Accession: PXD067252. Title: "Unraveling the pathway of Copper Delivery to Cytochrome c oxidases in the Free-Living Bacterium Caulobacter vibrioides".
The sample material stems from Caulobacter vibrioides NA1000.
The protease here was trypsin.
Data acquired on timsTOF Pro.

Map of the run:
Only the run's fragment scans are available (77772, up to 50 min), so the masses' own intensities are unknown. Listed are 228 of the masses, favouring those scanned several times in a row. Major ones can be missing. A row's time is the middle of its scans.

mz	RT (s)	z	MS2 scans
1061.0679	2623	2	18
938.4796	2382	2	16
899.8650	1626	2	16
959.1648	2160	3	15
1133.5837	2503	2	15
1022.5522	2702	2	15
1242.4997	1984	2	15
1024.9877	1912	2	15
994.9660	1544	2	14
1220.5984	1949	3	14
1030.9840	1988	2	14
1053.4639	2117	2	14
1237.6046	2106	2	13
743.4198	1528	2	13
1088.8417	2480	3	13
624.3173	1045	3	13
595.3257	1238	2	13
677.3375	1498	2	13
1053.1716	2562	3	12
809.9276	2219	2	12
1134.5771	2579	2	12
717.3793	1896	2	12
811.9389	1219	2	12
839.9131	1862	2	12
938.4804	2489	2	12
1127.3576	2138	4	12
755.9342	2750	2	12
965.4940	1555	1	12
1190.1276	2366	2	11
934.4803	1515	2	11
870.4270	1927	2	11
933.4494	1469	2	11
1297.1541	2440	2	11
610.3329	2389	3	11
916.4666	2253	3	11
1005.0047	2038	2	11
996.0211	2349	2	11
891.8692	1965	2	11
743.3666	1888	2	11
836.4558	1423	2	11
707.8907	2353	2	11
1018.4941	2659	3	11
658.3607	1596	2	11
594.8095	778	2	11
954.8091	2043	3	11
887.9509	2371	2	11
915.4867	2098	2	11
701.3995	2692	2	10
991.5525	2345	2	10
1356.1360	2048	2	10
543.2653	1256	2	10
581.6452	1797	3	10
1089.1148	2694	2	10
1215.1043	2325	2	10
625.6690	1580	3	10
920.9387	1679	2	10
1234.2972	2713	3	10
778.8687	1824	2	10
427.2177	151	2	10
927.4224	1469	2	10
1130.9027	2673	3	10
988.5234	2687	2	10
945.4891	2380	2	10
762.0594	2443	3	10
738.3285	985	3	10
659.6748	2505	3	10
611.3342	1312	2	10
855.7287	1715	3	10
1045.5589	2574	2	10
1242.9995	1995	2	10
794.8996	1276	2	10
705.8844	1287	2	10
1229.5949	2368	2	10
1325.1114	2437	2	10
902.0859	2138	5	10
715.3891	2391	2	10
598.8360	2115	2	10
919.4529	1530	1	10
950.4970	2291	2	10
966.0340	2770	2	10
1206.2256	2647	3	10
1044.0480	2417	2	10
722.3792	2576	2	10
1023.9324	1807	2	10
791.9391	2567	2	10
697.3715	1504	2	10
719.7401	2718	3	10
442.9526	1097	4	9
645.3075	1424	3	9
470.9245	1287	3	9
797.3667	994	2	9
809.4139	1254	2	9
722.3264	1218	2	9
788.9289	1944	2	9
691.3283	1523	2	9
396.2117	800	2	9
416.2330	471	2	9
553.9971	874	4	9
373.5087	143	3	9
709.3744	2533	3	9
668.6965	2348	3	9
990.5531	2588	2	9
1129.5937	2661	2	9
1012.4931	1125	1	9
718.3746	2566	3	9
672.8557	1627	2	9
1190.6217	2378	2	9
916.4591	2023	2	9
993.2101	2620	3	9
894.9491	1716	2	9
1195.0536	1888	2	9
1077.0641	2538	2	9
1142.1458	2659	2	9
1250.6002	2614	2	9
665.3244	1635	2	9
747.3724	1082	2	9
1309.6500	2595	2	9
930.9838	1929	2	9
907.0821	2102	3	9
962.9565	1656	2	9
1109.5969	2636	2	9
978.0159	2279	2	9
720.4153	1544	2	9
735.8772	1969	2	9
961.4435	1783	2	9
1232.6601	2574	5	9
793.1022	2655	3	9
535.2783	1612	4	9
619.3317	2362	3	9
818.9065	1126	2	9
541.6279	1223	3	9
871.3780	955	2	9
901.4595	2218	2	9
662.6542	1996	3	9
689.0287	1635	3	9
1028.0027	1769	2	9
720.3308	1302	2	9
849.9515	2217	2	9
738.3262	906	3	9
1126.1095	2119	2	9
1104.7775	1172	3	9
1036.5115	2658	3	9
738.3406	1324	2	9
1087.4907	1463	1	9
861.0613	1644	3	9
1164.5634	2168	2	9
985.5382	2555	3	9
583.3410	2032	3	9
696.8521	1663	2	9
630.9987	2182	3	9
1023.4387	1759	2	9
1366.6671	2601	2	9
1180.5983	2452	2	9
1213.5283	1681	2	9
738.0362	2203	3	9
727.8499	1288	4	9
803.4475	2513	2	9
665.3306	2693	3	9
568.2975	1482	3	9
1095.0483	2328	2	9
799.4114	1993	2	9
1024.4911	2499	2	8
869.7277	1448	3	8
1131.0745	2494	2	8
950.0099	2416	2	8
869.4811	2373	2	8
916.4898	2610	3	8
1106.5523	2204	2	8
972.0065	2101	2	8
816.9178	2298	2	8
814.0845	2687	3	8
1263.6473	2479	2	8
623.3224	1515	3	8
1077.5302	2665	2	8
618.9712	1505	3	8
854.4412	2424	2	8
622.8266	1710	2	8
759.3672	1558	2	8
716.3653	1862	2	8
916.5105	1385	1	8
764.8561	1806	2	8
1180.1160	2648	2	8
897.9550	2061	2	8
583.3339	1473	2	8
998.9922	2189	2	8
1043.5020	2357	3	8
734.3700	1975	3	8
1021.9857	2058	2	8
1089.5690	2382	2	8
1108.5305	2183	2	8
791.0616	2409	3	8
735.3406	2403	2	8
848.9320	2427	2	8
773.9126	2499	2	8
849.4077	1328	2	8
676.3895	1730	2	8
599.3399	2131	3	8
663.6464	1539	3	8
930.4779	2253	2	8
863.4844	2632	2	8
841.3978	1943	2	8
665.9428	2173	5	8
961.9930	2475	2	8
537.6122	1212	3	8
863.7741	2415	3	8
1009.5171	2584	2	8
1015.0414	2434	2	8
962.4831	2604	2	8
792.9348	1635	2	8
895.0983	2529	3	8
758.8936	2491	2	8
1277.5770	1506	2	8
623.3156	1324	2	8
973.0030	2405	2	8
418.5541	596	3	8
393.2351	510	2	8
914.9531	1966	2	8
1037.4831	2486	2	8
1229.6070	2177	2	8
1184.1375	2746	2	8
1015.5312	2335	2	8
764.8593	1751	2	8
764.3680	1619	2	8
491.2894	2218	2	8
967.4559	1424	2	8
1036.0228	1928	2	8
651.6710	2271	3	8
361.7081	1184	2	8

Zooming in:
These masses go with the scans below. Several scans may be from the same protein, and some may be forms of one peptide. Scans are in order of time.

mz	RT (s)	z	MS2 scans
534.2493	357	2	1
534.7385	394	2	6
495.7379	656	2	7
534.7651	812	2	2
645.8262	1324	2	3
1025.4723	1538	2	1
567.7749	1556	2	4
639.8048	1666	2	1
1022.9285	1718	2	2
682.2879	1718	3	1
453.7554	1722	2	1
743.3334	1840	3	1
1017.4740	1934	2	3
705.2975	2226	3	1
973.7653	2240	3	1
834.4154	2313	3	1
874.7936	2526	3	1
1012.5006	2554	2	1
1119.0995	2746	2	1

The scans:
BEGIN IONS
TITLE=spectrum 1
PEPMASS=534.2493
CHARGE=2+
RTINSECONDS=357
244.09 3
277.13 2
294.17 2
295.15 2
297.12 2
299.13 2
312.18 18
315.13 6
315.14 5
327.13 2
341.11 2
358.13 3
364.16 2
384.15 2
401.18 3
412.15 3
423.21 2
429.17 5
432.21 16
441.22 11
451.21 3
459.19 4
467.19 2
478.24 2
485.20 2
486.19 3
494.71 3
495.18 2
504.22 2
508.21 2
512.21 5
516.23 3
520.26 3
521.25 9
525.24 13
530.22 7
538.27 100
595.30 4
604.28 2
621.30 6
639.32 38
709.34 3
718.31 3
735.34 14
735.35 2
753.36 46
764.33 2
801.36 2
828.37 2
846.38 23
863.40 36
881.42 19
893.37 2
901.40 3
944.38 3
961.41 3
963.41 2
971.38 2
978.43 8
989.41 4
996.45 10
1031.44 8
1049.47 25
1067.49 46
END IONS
Fragment assignments:
internal-DQ	244.09
y2-H2O+	294.17
b3-H2O+	297.12
y2+	312.18
b3+	315.13
internal-DQN	358.13
internal-PEH	364.16
a4+	401.18
b4-NH3+	412.15
y3-H2O+	423.21
b4+	429.17
y7-H2O++	432.21
y3+	441.22
internal-DQNT	459.19
b5-H2O+	512.21
y4-H2O+	520.26
y4-NH3+	521.25
parent-H2O++	525.24
b5+	530.22
y4+	538.27
y5-H2O+	621.30
y5+	639.32
y6-H2O+	735.35
y6+	753.36
y7+	881.42
b8+	893.37
y8+	996.45
parent+	1067.49
Interpretation: ADQNTPEHR (99%)
From: TonB1 protein (tonB1, A0A0H3C912)

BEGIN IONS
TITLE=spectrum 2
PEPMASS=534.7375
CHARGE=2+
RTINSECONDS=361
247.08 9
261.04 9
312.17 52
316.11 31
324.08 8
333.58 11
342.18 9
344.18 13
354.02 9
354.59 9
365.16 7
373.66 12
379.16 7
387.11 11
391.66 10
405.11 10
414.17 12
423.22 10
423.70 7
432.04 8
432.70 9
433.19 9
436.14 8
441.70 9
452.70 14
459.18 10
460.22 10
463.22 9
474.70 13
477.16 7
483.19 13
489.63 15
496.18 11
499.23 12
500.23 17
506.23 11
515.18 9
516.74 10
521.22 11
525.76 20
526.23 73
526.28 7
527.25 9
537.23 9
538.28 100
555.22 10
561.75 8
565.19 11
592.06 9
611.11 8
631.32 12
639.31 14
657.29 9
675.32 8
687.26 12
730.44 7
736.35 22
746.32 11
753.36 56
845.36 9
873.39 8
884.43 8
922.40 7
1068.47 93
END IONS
Relative to scan 1, this peptide measures about 0.98 Da heavier. The peaks in common include scan 1's y2+, y4+, y5+ and y6+. Moved by the same mass: scan 1's b3+ to 316.11.
Fragment assignments:
y2+	312.17
b3+	316.11
y7-H2O++	432.70
y7-NH3++	433.19
y7++	441.70
parent-NH3++	526.23
y4+	538.28
y5+	639.31
y6-NH3+	736.35
y6+	753.36
parent+	1068.47
Interpretation: ADQ[Deamidated]NTPEHR (98%)
From: TonB1 protein (tonB1, A0A0H3C912)

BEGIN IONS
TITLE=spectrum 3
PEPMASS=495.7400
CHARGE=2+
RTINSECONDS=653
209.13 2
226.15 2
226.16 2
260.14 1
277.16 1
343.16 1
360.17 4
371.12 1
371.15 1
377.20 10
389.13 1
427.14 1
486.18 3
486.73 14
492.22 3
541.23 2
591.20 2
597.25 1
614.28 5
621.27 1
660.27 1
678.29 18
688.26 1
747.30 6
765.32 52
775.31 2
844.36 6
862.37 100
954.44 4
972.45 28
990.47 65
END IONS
Fragment assignments:
b2-NH3+	209.13
b2+	226.15
y3-NH3+	360.17
internal-PSGE	371.15
y3+	377.20
internal-PSGED	486.18
parent-H2O++	486.73
y4+	492.22
b6-NH3+	597.25
b6+	614.28
y5+	621.27
y6-H2O+	660.27
y6+	678.29
y7-H2O+	747.30
y7+	765.32
y8-H2O+	844.36
y8+	862.37
parent+	990.47
Interpretation: KPSGEDMAR (99%)
From: TonB1 protein (tonB1, A0A0H3C912)

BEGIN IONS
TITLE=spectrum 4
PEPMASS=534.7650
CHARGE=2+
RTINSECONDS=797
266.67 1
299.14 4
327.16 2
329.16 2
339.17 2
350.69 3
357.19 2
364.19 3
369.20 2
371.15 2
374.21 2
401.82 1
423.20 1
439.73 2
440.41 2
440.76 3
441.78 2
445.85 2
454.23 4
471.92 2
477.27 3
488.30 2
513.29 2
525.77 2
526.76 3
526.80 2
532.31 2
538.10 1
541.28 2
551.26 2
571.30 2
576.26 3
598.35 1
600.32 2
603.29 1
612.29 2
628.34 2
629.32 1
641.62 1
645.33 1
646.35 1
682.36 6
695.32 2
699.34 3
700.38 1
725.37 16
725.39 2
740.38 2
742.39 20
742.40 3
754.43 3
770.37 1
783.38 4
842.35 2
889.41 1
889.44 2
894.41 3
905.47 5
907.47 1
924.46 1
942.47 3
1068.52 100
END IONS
Fragment assignments:
a2+	299.14
y3-NH3+	357.19
y3+	374.21
y4-NH3+	513.29
parent-H2O++	525.77
y5+	645.33
b5+	695.32
y6-NH3+	725.37
y6+	742.40
b7+	894.41
y7+	905.47
parent+	1068.52
Interpretation: YYPDRAQR (99%)
From: TonB1 protein (tonB1, A0A0H3C912)

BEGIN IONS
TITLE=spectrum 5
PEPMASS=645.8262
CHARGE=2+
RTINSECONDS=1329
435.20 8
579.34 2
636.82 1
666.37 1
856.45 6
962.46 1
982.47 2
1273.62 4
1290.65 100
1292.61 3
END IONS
Fragment assignments:
b3+	435.20
parent-H2O++	636.82
y8+	856.45
b8+	962.46
parent+	1290.65
Interpretation: RYDPLTSEGPR (60%)
From: TonB1 protein (tonB1, A0A0H3C912), if the peptide is right

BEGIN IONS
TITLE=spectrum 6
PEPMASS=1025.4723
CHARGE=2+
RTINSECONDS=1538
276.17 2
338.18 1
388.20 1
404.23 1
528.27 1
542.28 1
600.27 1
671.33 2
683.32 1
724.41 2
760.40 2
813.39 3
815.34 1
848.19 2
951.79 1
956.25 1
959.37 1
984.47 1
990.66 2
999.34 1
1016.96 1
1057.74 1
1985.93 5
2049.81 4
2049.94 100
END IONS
Fragment assignments:
y2+	276.17
y3+	404.23
y6+	760.40
b9+	813.39
parent-NH3++	1016.96
parent+	2049.94
Interpretation: APGGTWTAAQM[Oxidation]SDQVEQTR (60%)
From: PiuB-related membrane protein (CCNA_03616, A0A0H3CDU1), if the peptide is right

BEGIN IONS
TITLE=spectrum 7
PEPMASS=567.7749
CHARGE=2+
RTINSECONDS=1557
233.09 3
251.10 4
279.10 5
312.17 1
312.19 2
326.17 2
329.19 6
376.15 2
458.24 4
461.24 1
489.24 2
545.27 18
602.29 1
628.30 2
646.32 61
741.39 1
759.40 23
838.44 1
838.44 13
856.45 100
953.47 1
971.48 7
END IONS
Fragment assignments:
a2+	251.10
b2+	279.10
y3-NH3+	312.17
internal-PLT	312.19
internal-DPL	326.17
y3+	329.19
b3+	376.15
y4+	458.24
a4+	461.24
b4+	489.24
y5+	545.27
y6-H2O+	628.30
y6+	646.32
y7-H2O+	741.39
y7+	759.40
y8-H2O+	838.44
y8+	856.45
y9-H2O+	953.47
y9+	971.48
Interpretation: YDPLTSEGPR (99%)
From: TonB1 protein (tonB1, A0A0H3C912)

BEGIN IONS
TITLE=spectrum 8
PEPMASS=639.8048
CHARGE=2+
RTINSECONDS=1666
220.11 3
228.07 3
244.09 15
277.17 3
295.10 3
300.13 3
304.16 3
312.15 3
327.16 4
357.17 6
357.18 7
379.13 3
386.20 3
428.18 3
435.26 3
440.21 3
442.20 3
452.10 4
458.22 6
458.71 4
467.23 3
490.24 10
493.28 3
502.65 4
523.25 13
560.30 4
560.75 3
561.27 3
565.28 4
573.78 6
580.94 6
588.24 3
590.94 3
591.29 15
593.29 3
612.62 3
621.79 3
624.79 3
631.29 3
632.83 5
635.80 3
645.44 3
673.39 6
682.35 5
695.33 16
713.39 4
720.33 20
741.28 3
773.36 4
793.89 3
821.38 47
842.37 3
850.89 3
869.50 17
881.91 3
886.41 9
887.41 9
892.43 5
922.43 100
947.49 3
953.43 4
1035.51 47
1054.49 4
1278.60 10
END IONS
Fragment assignments:
b2+	244.09
y2+	304.16
b3+	357.18
b4-H2O+	440.21
b4+	458.22
y3+	490.24
y9-NH3++	573.78
y4+	591.29
parent-NH3++	631.29
y5+	720.33
y6+	821.38
y7+	922.43
y8+	1035.51
parent+	1278.60
Interpretation: DQITTETWER (99%)
From: AlphaE superfamily protein (CCNA_01673, A0A0H3C9Z8)

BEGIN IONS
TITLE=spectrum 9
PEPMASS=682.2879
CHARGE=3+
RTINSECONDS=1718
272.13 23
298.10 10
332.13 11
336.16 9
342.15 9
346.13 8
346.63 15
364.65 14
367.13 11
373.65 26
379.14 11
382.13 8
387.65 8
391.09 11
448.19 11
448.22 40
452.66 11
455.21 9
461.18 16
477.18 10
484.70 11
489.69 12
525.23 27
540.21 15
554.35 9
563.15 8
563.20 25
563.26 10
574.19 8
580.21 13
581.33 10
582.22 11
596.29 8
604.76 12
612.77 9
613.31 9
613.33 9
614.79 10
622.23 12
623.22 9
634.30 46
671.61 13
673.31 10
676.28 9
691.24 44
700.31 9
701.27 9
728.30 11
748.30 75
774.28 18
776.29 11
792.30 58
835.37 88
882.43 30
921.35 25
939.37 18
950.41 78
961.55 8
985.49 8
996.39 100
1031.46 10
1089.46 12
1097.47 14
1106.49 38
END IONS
Fragment assignments:
internal-GVD	272.13
b5++	346.13
b6-H2O++	387.65
b7-H2O++	461.18
b8-H2O++	489.69
y9++	525.23
internal-YM[Oxidation]QT	540.21
b4+	563.20
y4+	563.26
y5+	634.30
parent-H2O+++	676.28
b5+	691.24
b6-H2O+	774.28
b6+	792.30
y7+	835.37
b7-H2O+	921.35
b7+	939.37
y8+	950.41
b8+	996.39
y9-H2O+	1031.46
y10-NH3+	1089.46
y10+	1106.49
Interpretation: HDYM[Oxidation]QTFGVDSNADIC[Carbamidomethyl]R (99%)
From: Ribonucleoside-diphosphate reductase subunit beta (CCNA_00261, A0A0H3C4U9)

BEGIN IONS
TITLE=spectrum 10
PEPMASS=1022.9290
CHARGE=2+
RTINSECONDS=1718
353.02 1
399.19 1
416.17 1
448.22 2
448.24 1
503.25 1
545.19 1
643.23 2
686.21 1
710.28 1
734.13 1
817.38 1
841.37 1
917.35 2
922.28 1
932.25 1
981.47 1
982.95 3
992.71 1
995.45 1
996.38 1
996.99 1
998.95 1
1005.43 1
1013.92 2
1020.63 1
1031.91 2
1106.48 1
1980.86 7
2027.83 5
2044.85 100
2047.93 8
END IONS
Fragment assignments:
y3+	448.24
b4-H2O+	545.19
b8+	996.38
parent-H2O++	1013.92
y10+	1106.48
parent+	2044.85
Interpretation: HDYM[Oxidation]QTFGVDSNADIC[Carbamidomethyl]R (60%)
From: Ribonucleoside-diphosphate reductase subunit beta (CCNA_00261, A0A0H3C4U9), if the peptide is right

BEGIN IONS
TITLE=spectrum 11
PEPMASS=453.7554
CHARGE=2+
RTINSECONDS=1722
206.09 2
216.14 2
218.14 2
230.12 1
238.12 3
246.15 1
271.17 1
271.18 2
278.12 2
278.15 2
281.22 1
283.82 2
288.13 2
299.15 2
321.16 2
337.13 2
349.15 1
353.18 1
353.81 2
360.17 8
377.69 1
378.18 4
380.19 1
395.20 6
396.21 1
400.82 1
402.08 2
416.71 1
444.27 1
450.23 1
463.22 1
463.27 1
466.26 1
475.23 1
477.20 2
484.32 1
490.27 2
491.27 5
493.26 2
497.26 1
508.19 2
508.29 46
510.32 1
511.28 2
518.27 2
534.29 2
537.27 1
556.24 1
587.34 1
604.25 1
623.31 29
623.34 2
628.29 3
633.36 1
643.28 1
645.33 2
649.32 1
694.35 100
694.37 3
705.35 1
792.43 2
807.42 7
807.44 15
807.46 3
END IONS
Fragment assignments:
y2-NH3+	321.16
y3-NH3+	378.18
y3+	395.20
y4-H2O+	490.27
y4-NH3+	491.27
y4+	508.29
y5+	623.31
y6+	694.35
y7+	807.44
Interpretation: VLADIGYR (99%)
From: PiuB-related membrane protein (CCNA_03616, A0A0H3CDU1)

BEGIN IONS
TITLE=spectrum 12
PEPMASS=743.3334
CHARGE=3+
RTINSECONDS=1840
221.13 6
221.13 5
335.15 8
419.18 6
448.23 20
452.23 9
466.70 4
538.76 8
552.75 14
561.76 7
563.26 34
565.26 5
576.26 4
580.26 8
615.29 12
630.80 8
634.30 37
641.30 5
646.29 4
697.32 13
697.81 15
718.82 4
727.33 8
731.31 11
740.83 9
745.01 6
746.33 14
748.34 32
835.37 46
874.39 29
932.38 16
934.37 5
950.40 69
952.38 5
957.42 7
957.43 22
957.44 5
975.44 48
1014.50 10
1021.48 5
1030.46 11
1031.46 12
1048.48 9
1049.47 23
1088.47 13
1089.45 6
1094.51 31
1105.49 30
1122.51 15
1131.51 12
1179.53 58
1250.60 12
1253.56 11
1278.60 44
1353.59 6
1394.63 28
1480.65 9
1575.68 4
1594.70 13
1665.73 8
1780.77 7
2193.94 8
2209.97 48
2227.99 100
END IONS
Against scan 9, this peptide measures about 183.14 Da heavier. The peaks in common include that scan's y4+, y5+, y7+ and y8+. Moved by the same mass: that scan's b4+ to 746.33 (b6+ here), b5+ to 874.39 (b7+ here), b6+ to 975.44 (b8+ here), b7+ to 1122.51 (b9+ here), b8+ to 1179.53 (b10+ here).
Fragment assignments:
y2+	335.15
y3+	448.23
b4+	452.23
y8-H2O++	466.70
b9-H2O++	552.75
b9++	561.76
y4+	563.26
b5+	615.29
b11-H2O++	630.80
y5+	634.30
b12++	697.32
b12++ isotope	697.81
y6-NH3+	731.31
b13++	740.83
b6+	746.33
y6+	748.34
y7+	835.37
b7+	874.39
y8-H2O+	932.38
y8+	950.40
b8-H2O+	957.43
b8+	975.44
y9-H2O+	1031.46
y9+	1049.47
a9+	1094.51
b9+	1122.51
b10+	1179.53
a11+	1250.60
y11+	1253.56
b11+	1278.60
b13+	1480.65
b14+	1594.70
b15+	1665.73
b16+	1780.77
parent+	2227.99
Interpretation: AKHDYMQTFGVDSNADIC[Carbamidomethyl]R (99%)
From: Ribonucleoside-diphosphate reductase subunit beta (CCNA_00261, A0A0H3C4U9)

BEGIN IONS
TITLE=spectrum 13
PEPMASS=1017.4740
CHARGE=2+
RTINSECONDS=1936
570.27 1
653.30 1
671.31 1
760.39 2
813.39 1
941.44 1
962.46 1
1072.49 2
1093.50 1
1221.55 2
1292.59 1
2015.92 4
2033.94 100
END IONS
Fragment assignments:
b6+	570.27
b7-H2O+	653.30
b7+	671.31
y6+	760.39
b9+	813.39
b10+	941.44
y8+	962.46
b11+	1072.49
y9+	1093.50
y10+	1221.55
y11+	1292.59
parent+	2033.94
Interpretation: APGGTWTAAQMSDQVEQTR (90%)
From: PiuB-related membrane protein (CCNA_03616, A0A0H3CDU1)

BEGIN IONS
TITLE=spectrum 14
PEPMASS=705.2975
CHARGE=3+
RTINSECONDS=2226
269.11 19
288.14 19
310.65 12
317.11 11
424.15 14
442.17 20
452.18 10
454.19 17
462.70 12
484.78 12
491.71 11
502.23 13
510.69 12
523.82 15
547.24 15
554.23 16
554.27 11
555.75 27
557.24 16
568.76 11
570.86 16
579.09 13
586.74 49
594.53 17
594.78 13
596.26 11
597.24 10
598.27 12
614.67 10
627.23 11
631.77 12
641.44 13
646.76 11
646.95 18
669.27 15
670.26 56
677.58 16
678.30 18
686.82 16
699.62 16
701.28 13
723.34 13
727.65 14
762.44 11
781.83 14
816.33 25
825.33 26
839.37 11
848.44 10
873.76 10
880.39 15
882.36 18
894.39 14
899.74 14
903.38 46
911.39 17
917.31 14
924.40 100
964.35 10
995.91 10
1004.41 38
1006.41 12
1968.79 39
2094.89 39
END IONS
Fragment assignments:
internal-GSDG	317.11
y7++	452.18
b9-NH3++	454.19
b9++	462.70
b10-NH3++	547.24
y4+	554.23
b10++	555.75
y9-H2O++	586.74
y5+	669.27
parent-NH3+++	699.62
y6+	816.33
b8+	825.33
b9+	924.40
y8+	1004.41
Interpretation: GQWHGSDGVWTSFDEM[Oxidation]MK (45%); alternatively GQWHGSDGVWTSFDEMM[Oxidation]K (40%)
Too few site-determining ions to place the modification firmly.
From: Ribonucleoside-diphosphate reductase subunit beta (CCNA_00261, A0A0H3C4U9)

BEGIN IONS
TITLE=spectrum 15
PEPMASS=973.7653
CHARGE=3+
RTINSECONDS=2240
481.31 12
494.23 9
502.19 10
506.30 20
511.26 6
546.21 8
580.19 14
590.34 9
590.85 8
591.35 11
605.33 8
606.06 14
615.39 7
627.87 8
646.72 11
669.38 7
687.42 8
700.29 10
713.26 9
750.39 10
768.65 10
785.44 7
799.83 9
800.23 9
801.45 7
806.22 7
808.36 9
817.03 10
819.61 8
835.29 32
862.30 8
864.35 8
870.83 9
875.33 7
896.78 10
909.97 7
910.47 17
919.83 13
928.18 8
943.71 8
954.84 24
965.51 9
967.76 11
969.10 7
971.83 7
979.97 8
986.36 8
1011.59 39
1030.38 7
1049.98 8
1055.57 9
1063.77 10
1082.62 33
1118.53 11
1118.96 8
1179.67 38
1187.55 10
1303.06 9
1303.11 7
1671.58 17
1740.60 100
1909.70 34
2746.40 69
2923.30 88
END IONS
Fragment assignments:
y10++	506.30
y12++	590.34
y6+	615.39
b11++	646.72
y7-NH3+	669.38
y8+	801.45
b14++	835.29
b17++	954.84
parent-H2O+++	967.76
y10+	1011.59
b9+	1030.38
y11+	1082.62
y12+	1179.67
b15+	1740.60
Interpretation: ADMDDHAHHMMMMDAPAPLDANAIVAK (90%)
From: PiuB-related membrane protein (CCNA_03616, A0A0H3CDU1)

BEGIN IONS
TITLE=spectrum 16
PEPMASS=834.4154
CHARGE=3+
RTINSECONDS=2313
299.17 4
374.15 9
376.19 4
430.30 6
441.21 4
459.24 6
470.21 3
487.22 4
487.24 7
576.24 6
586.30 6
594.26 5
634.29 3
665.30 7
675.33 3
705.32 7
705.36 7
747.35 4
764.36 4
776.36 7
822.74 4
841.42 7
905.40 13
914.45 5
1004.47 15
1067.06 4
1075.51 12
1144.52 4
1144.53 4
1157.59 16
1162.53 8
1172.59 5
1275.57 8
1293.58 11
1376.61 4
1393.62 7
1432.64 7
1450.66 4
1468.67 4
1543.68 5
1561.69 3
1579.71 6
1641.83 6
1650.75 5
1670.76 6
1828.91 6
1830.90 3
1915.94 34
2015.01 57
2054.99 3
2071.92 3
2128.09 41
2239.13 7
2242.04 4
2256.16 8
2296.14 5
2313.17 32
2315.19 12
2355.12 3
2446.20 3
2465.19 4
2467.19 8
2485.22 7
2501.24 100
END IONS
Fragment assignments:
internal-GQI	299.17
b4+	374.15
y4+	430.30
a5+	459.24
b5-NH3+	470.21
b5+	487.24
b6+	586.30
y6+	705.36
y15+	1828.91
y16+	1915.94
y17+	2015.01
b18+	2071.92
y18+	2128.09
y19-NH3+	2239.13
b20+	2242.04
y19+	2256.16
y20-NH3+	2296.14
y20+	2313.17
b21+	2355.12
parent+	2501.24
Interpretation: GMGQIVSWSIRDESLHC[Carbamidomethyl]DGIIK (90%)
From: Ribonucleoside-diphosphate reductase subunit beta (CCNA_00261, A0A0H3C4U9)
Likely interfering peptide: KQDDFAAEVASMTGQA/2 at m/z 834.88, with y6+ 594.26, b5+ 634.29, y7+ 665.30, b6+ 705.32, y8+ 764.36, b7+ 776.36, b8+ 905.40, b9+ 1004.47, b10+ 1075.51, b11+ 1162.53, b12+ 1293.58, b15+ 1579.71

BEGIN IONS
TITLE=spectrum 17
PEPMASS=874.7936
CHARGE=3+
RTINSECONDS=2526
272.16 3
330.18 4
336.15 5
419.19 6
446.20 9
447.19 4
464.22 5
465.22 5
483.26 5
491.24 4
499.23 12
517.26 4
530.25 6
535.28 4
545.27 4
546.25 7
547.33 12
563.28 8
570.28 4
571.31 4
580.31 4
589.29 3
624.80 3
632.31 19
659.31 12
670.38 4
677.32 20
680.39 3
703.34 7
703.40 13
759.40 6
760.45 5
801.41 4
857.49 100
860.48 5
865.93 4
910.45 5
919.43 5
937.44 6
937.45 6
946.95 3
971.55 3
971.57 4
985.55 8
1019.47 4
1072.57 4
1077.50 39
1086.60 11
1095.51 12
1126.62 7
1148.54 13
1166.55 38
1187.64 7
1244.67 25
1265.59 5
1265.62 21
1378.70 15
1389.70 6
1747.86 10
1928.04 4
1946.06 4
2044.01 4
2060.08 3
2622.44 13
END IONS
Fragment assignments:
internal-PYTG	419.19
b4-H2O+	446.20
b4-NH3+	447.19
internal-PGGVMG	499.23
y11-NH3++	535.28
b5-H2O+	545.27
b5-NH3+	546.25
y5+	547.33
b5+	563.28
b6-H2O+	659.31
y14-H2O++	670.38
b6+	677.32
y8+	760.45
y9+	857.49
b8-H2O+	919.43
b8+	937.44
y10+	985.55
b10-H2O+	1077.50
y11+	1086.60
b10+	1095.51
b11-H2O+	1148.54
b11+	1166.55
y12+	1187.64
y13+	1244.67
b12+	1265.62
b13+	1378.70
b17-H2O+	1747.86
y20-H2O+	1928.04
y20+	1946.06
y21+	2060.08
Interpretation: QTAYVNPYTGAVLGTTQPGGVMGVIK (99%)
From: PiuB-related membrane protein (CCNA_03616, A0A0H3CDU1)

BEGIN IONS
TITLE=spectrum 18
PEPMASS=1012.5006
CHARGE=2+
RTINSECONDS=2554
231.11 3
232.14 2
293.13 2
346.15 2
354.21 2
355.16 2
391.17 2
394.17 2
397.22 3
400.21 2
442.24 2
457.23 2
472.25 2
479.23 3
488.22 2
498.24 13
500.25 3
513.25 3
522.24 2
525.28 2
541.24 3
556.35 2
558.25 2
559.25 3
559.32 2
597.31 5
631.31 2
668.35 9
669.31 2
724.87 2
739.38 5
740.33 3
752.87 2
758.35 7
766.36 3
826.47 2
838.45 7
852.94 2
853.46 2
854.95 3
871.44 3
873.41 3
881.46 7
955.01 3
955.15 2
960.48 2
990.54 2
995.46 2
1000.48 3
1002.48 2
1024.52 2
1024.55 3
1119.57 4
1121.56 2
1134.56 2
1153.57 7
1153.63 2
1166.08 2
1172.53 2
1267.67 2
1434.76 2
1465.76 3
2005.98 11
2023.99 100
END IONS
Fragment assignments:
y2+	232.14
b5+	488.22
y4+	498.24
internal-AIEW	500.25
b6-H2O+	541.24
b6+	559.25
y5+	597.31
y6+	668.35
b7-H2O+	669.31
y13-NH3++	724.87
b8-H2O+	740.33
b8+	758.35
y8+	838.45
y16++	852.94
b9+	871.44
y17++	881.46
b10+	1000.48
y9+	1024.52
y10+	1153.57
y13+	1465.76
parent+	2023.99
Interpretation: DFGPAAQAIEWGIAVHEGR (99%)
From: PiuB-related membrane protein (CCNA_03616, A0A0H3CDU1)

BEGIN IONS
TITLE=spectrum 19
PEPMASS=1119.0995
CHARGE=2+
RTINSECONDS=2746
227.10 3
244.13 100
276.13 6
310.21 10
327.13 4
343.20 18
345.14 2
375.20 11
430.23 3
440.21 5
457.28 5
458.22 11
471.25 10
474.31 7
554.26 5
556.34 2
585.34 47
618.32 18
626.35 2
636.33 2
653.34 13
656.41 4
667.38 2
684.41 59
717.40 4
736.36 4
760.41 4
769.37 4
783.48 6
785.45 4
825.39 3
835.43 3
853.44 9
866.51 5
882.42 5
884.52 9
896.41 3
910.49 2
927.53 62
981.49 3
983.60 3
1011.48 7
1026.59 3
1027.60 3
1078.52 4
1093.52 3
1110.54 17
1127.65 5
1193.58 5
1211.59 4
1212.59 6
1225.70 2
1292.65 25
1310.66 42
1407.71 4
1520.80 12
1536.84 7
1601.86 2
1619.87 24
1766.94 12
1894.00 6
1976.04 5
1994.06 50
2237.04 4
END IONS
Fragment assignments:
y2-NH3+	227.10
y2+	244.13
internal-FQ	276.13
internal-VPL	310.21
y3+	343.20
internal-VFQ	375.20
a5+	430.23
b5-H2O+	440.21
internal-PLVF	457.28
b5+	458.22
y4+	471.25
internal-PLVFQ	585.34
y5+	618.32
b7-H2O+	636.33
internal-PLVFQV	684.41
y6+	717.40
b8+	769.37
y8-NH3+	910.49
y8+	927.53
b11+	1011.48
y9+	1026.59
y9+ isotope	1027.60
b12-NH3+	1093.52
b12+	1110.54
y10+	1127.65
b13-H2O+	1193.58
b13+	1211.59
b14-H2O+	1292.65
b14+	1310.66
b15+	1407.71
b16+	1520.80
b17-H2O+	1601.86
b17+	1619.87
b18+	1766.94
b20-H2O+	1976.04
b20+	1994.06
Interpretation: TLDGAPVDGGQVTVPLVFQVPQ (99%)
From: TonB1 protein (tonB1, A0A0H3C912)

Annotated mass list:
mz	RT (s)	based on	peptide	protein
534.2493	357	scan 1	ADQNTPEHR	tonB1
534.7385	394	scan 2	ADQ[Deamidated]NTPEHR	tonB1
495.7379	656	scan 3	KPSGEDMAR	tonB1
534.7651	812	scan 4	YYPDRAQR	tonB1
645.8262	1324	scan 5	RYDPLTSEGPR (uncertain)	tonB1, if the peptide is right
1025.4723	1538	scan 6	APGGTWTAAQM[Oxidation]SDQVEQTR (uncertain)	PiuB-related membrane protein (A0A0H3CDU1), if the peptide is right
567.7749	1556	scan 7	YDPLTSEGPR	tonB1
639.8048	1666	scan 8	DQITTETWER	AlphaE superfamily protein (A0A0H3C9Z8)
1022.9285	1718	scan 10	HDYM[Oxidation]QTFGVDSNADIC[Carbamidomethyl]R (uncertain)	Ribonucleoside-diphosphate reductase subunit beta (A0A0H3C4U9), if the peptide is right
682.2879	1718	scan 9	HDYM[Oxidation]QTFGVDSNADIC[Carbamidomethyl]R	Ribonucleoside-diphosphate reductase subunit beta (A0A0H3C4U9)
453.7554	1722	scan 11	VLADIGYR	PiuB-related membrane protein (A0A0H3CDU1)
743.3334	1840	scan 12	AKHDYMQTFGVDSNADIC[Carbamidomethyl]R	Ribonucleoside-diphosphate reductase subunit beta (A0A0H3C4U9)
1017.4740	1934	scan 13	APGGTWTAAQMSDQVEQTR	PiuB-related membrane protein (A0A0H3CDU1)
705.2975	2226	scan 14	GQWHGSDGVWTSFDEM[Oxidation]MK (site uncertain)	Ribonucleoside-diphosphate reductase subunit beta (A0A0H3C4U9)
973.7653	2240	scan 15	ADMDDHAHHMMMMDAPAPLDANAIVAK	PiuB-related membrane protein (A0A0H3CDU1)
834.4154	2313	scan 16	GMGQIVSWSIRDESLHC[Carbamidomethyl]DGIIK	Ribonucleoside-diphosphate reductase subunit beta (A0A0H3C4U9)
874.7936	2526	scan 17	QTAYVNPYTGAVLGTTQPGGVMGVIK	PiuB-related membrane protein (A0A0H3CDU1)
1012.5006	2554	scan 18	DFGPAAQAIEWGIAVHEGR	PiuB-related membrane protein (A0A0H3CDU1)
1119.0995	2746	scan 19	TLDGAPVDGGQVTVPLVFQVPQ	tonB1

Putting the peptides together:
- Scans 1, 2, 3, 4, 7 and 19: 5 peptides of TonB1 protein (tonB1, A0A0H3C912). These scans cover residues 2-10, 12-21, 155-171 and 222-243 of its 243 residues. Scan 5 may belong here too.
- Scans 9, 12, 14 and 16: 4 peptides of Ribonucleoside-diphosphate reductase subunit beta (CCNA_00261, A0A0H3C4U9). These scans cover residues 139-157, 189-210 and 320-337 of its 347 residues. Scan 10 may belong here too.
- Scans 11, 13, 15, 17 and 18: 5 peptides of PiuB-related membrane protein (CCNA_03616, A0A0H3CDU1). These scans cover residues 110-135, 276-302, 319-337 and 348-374 of its 470 residues. Scan 6 may belong here too.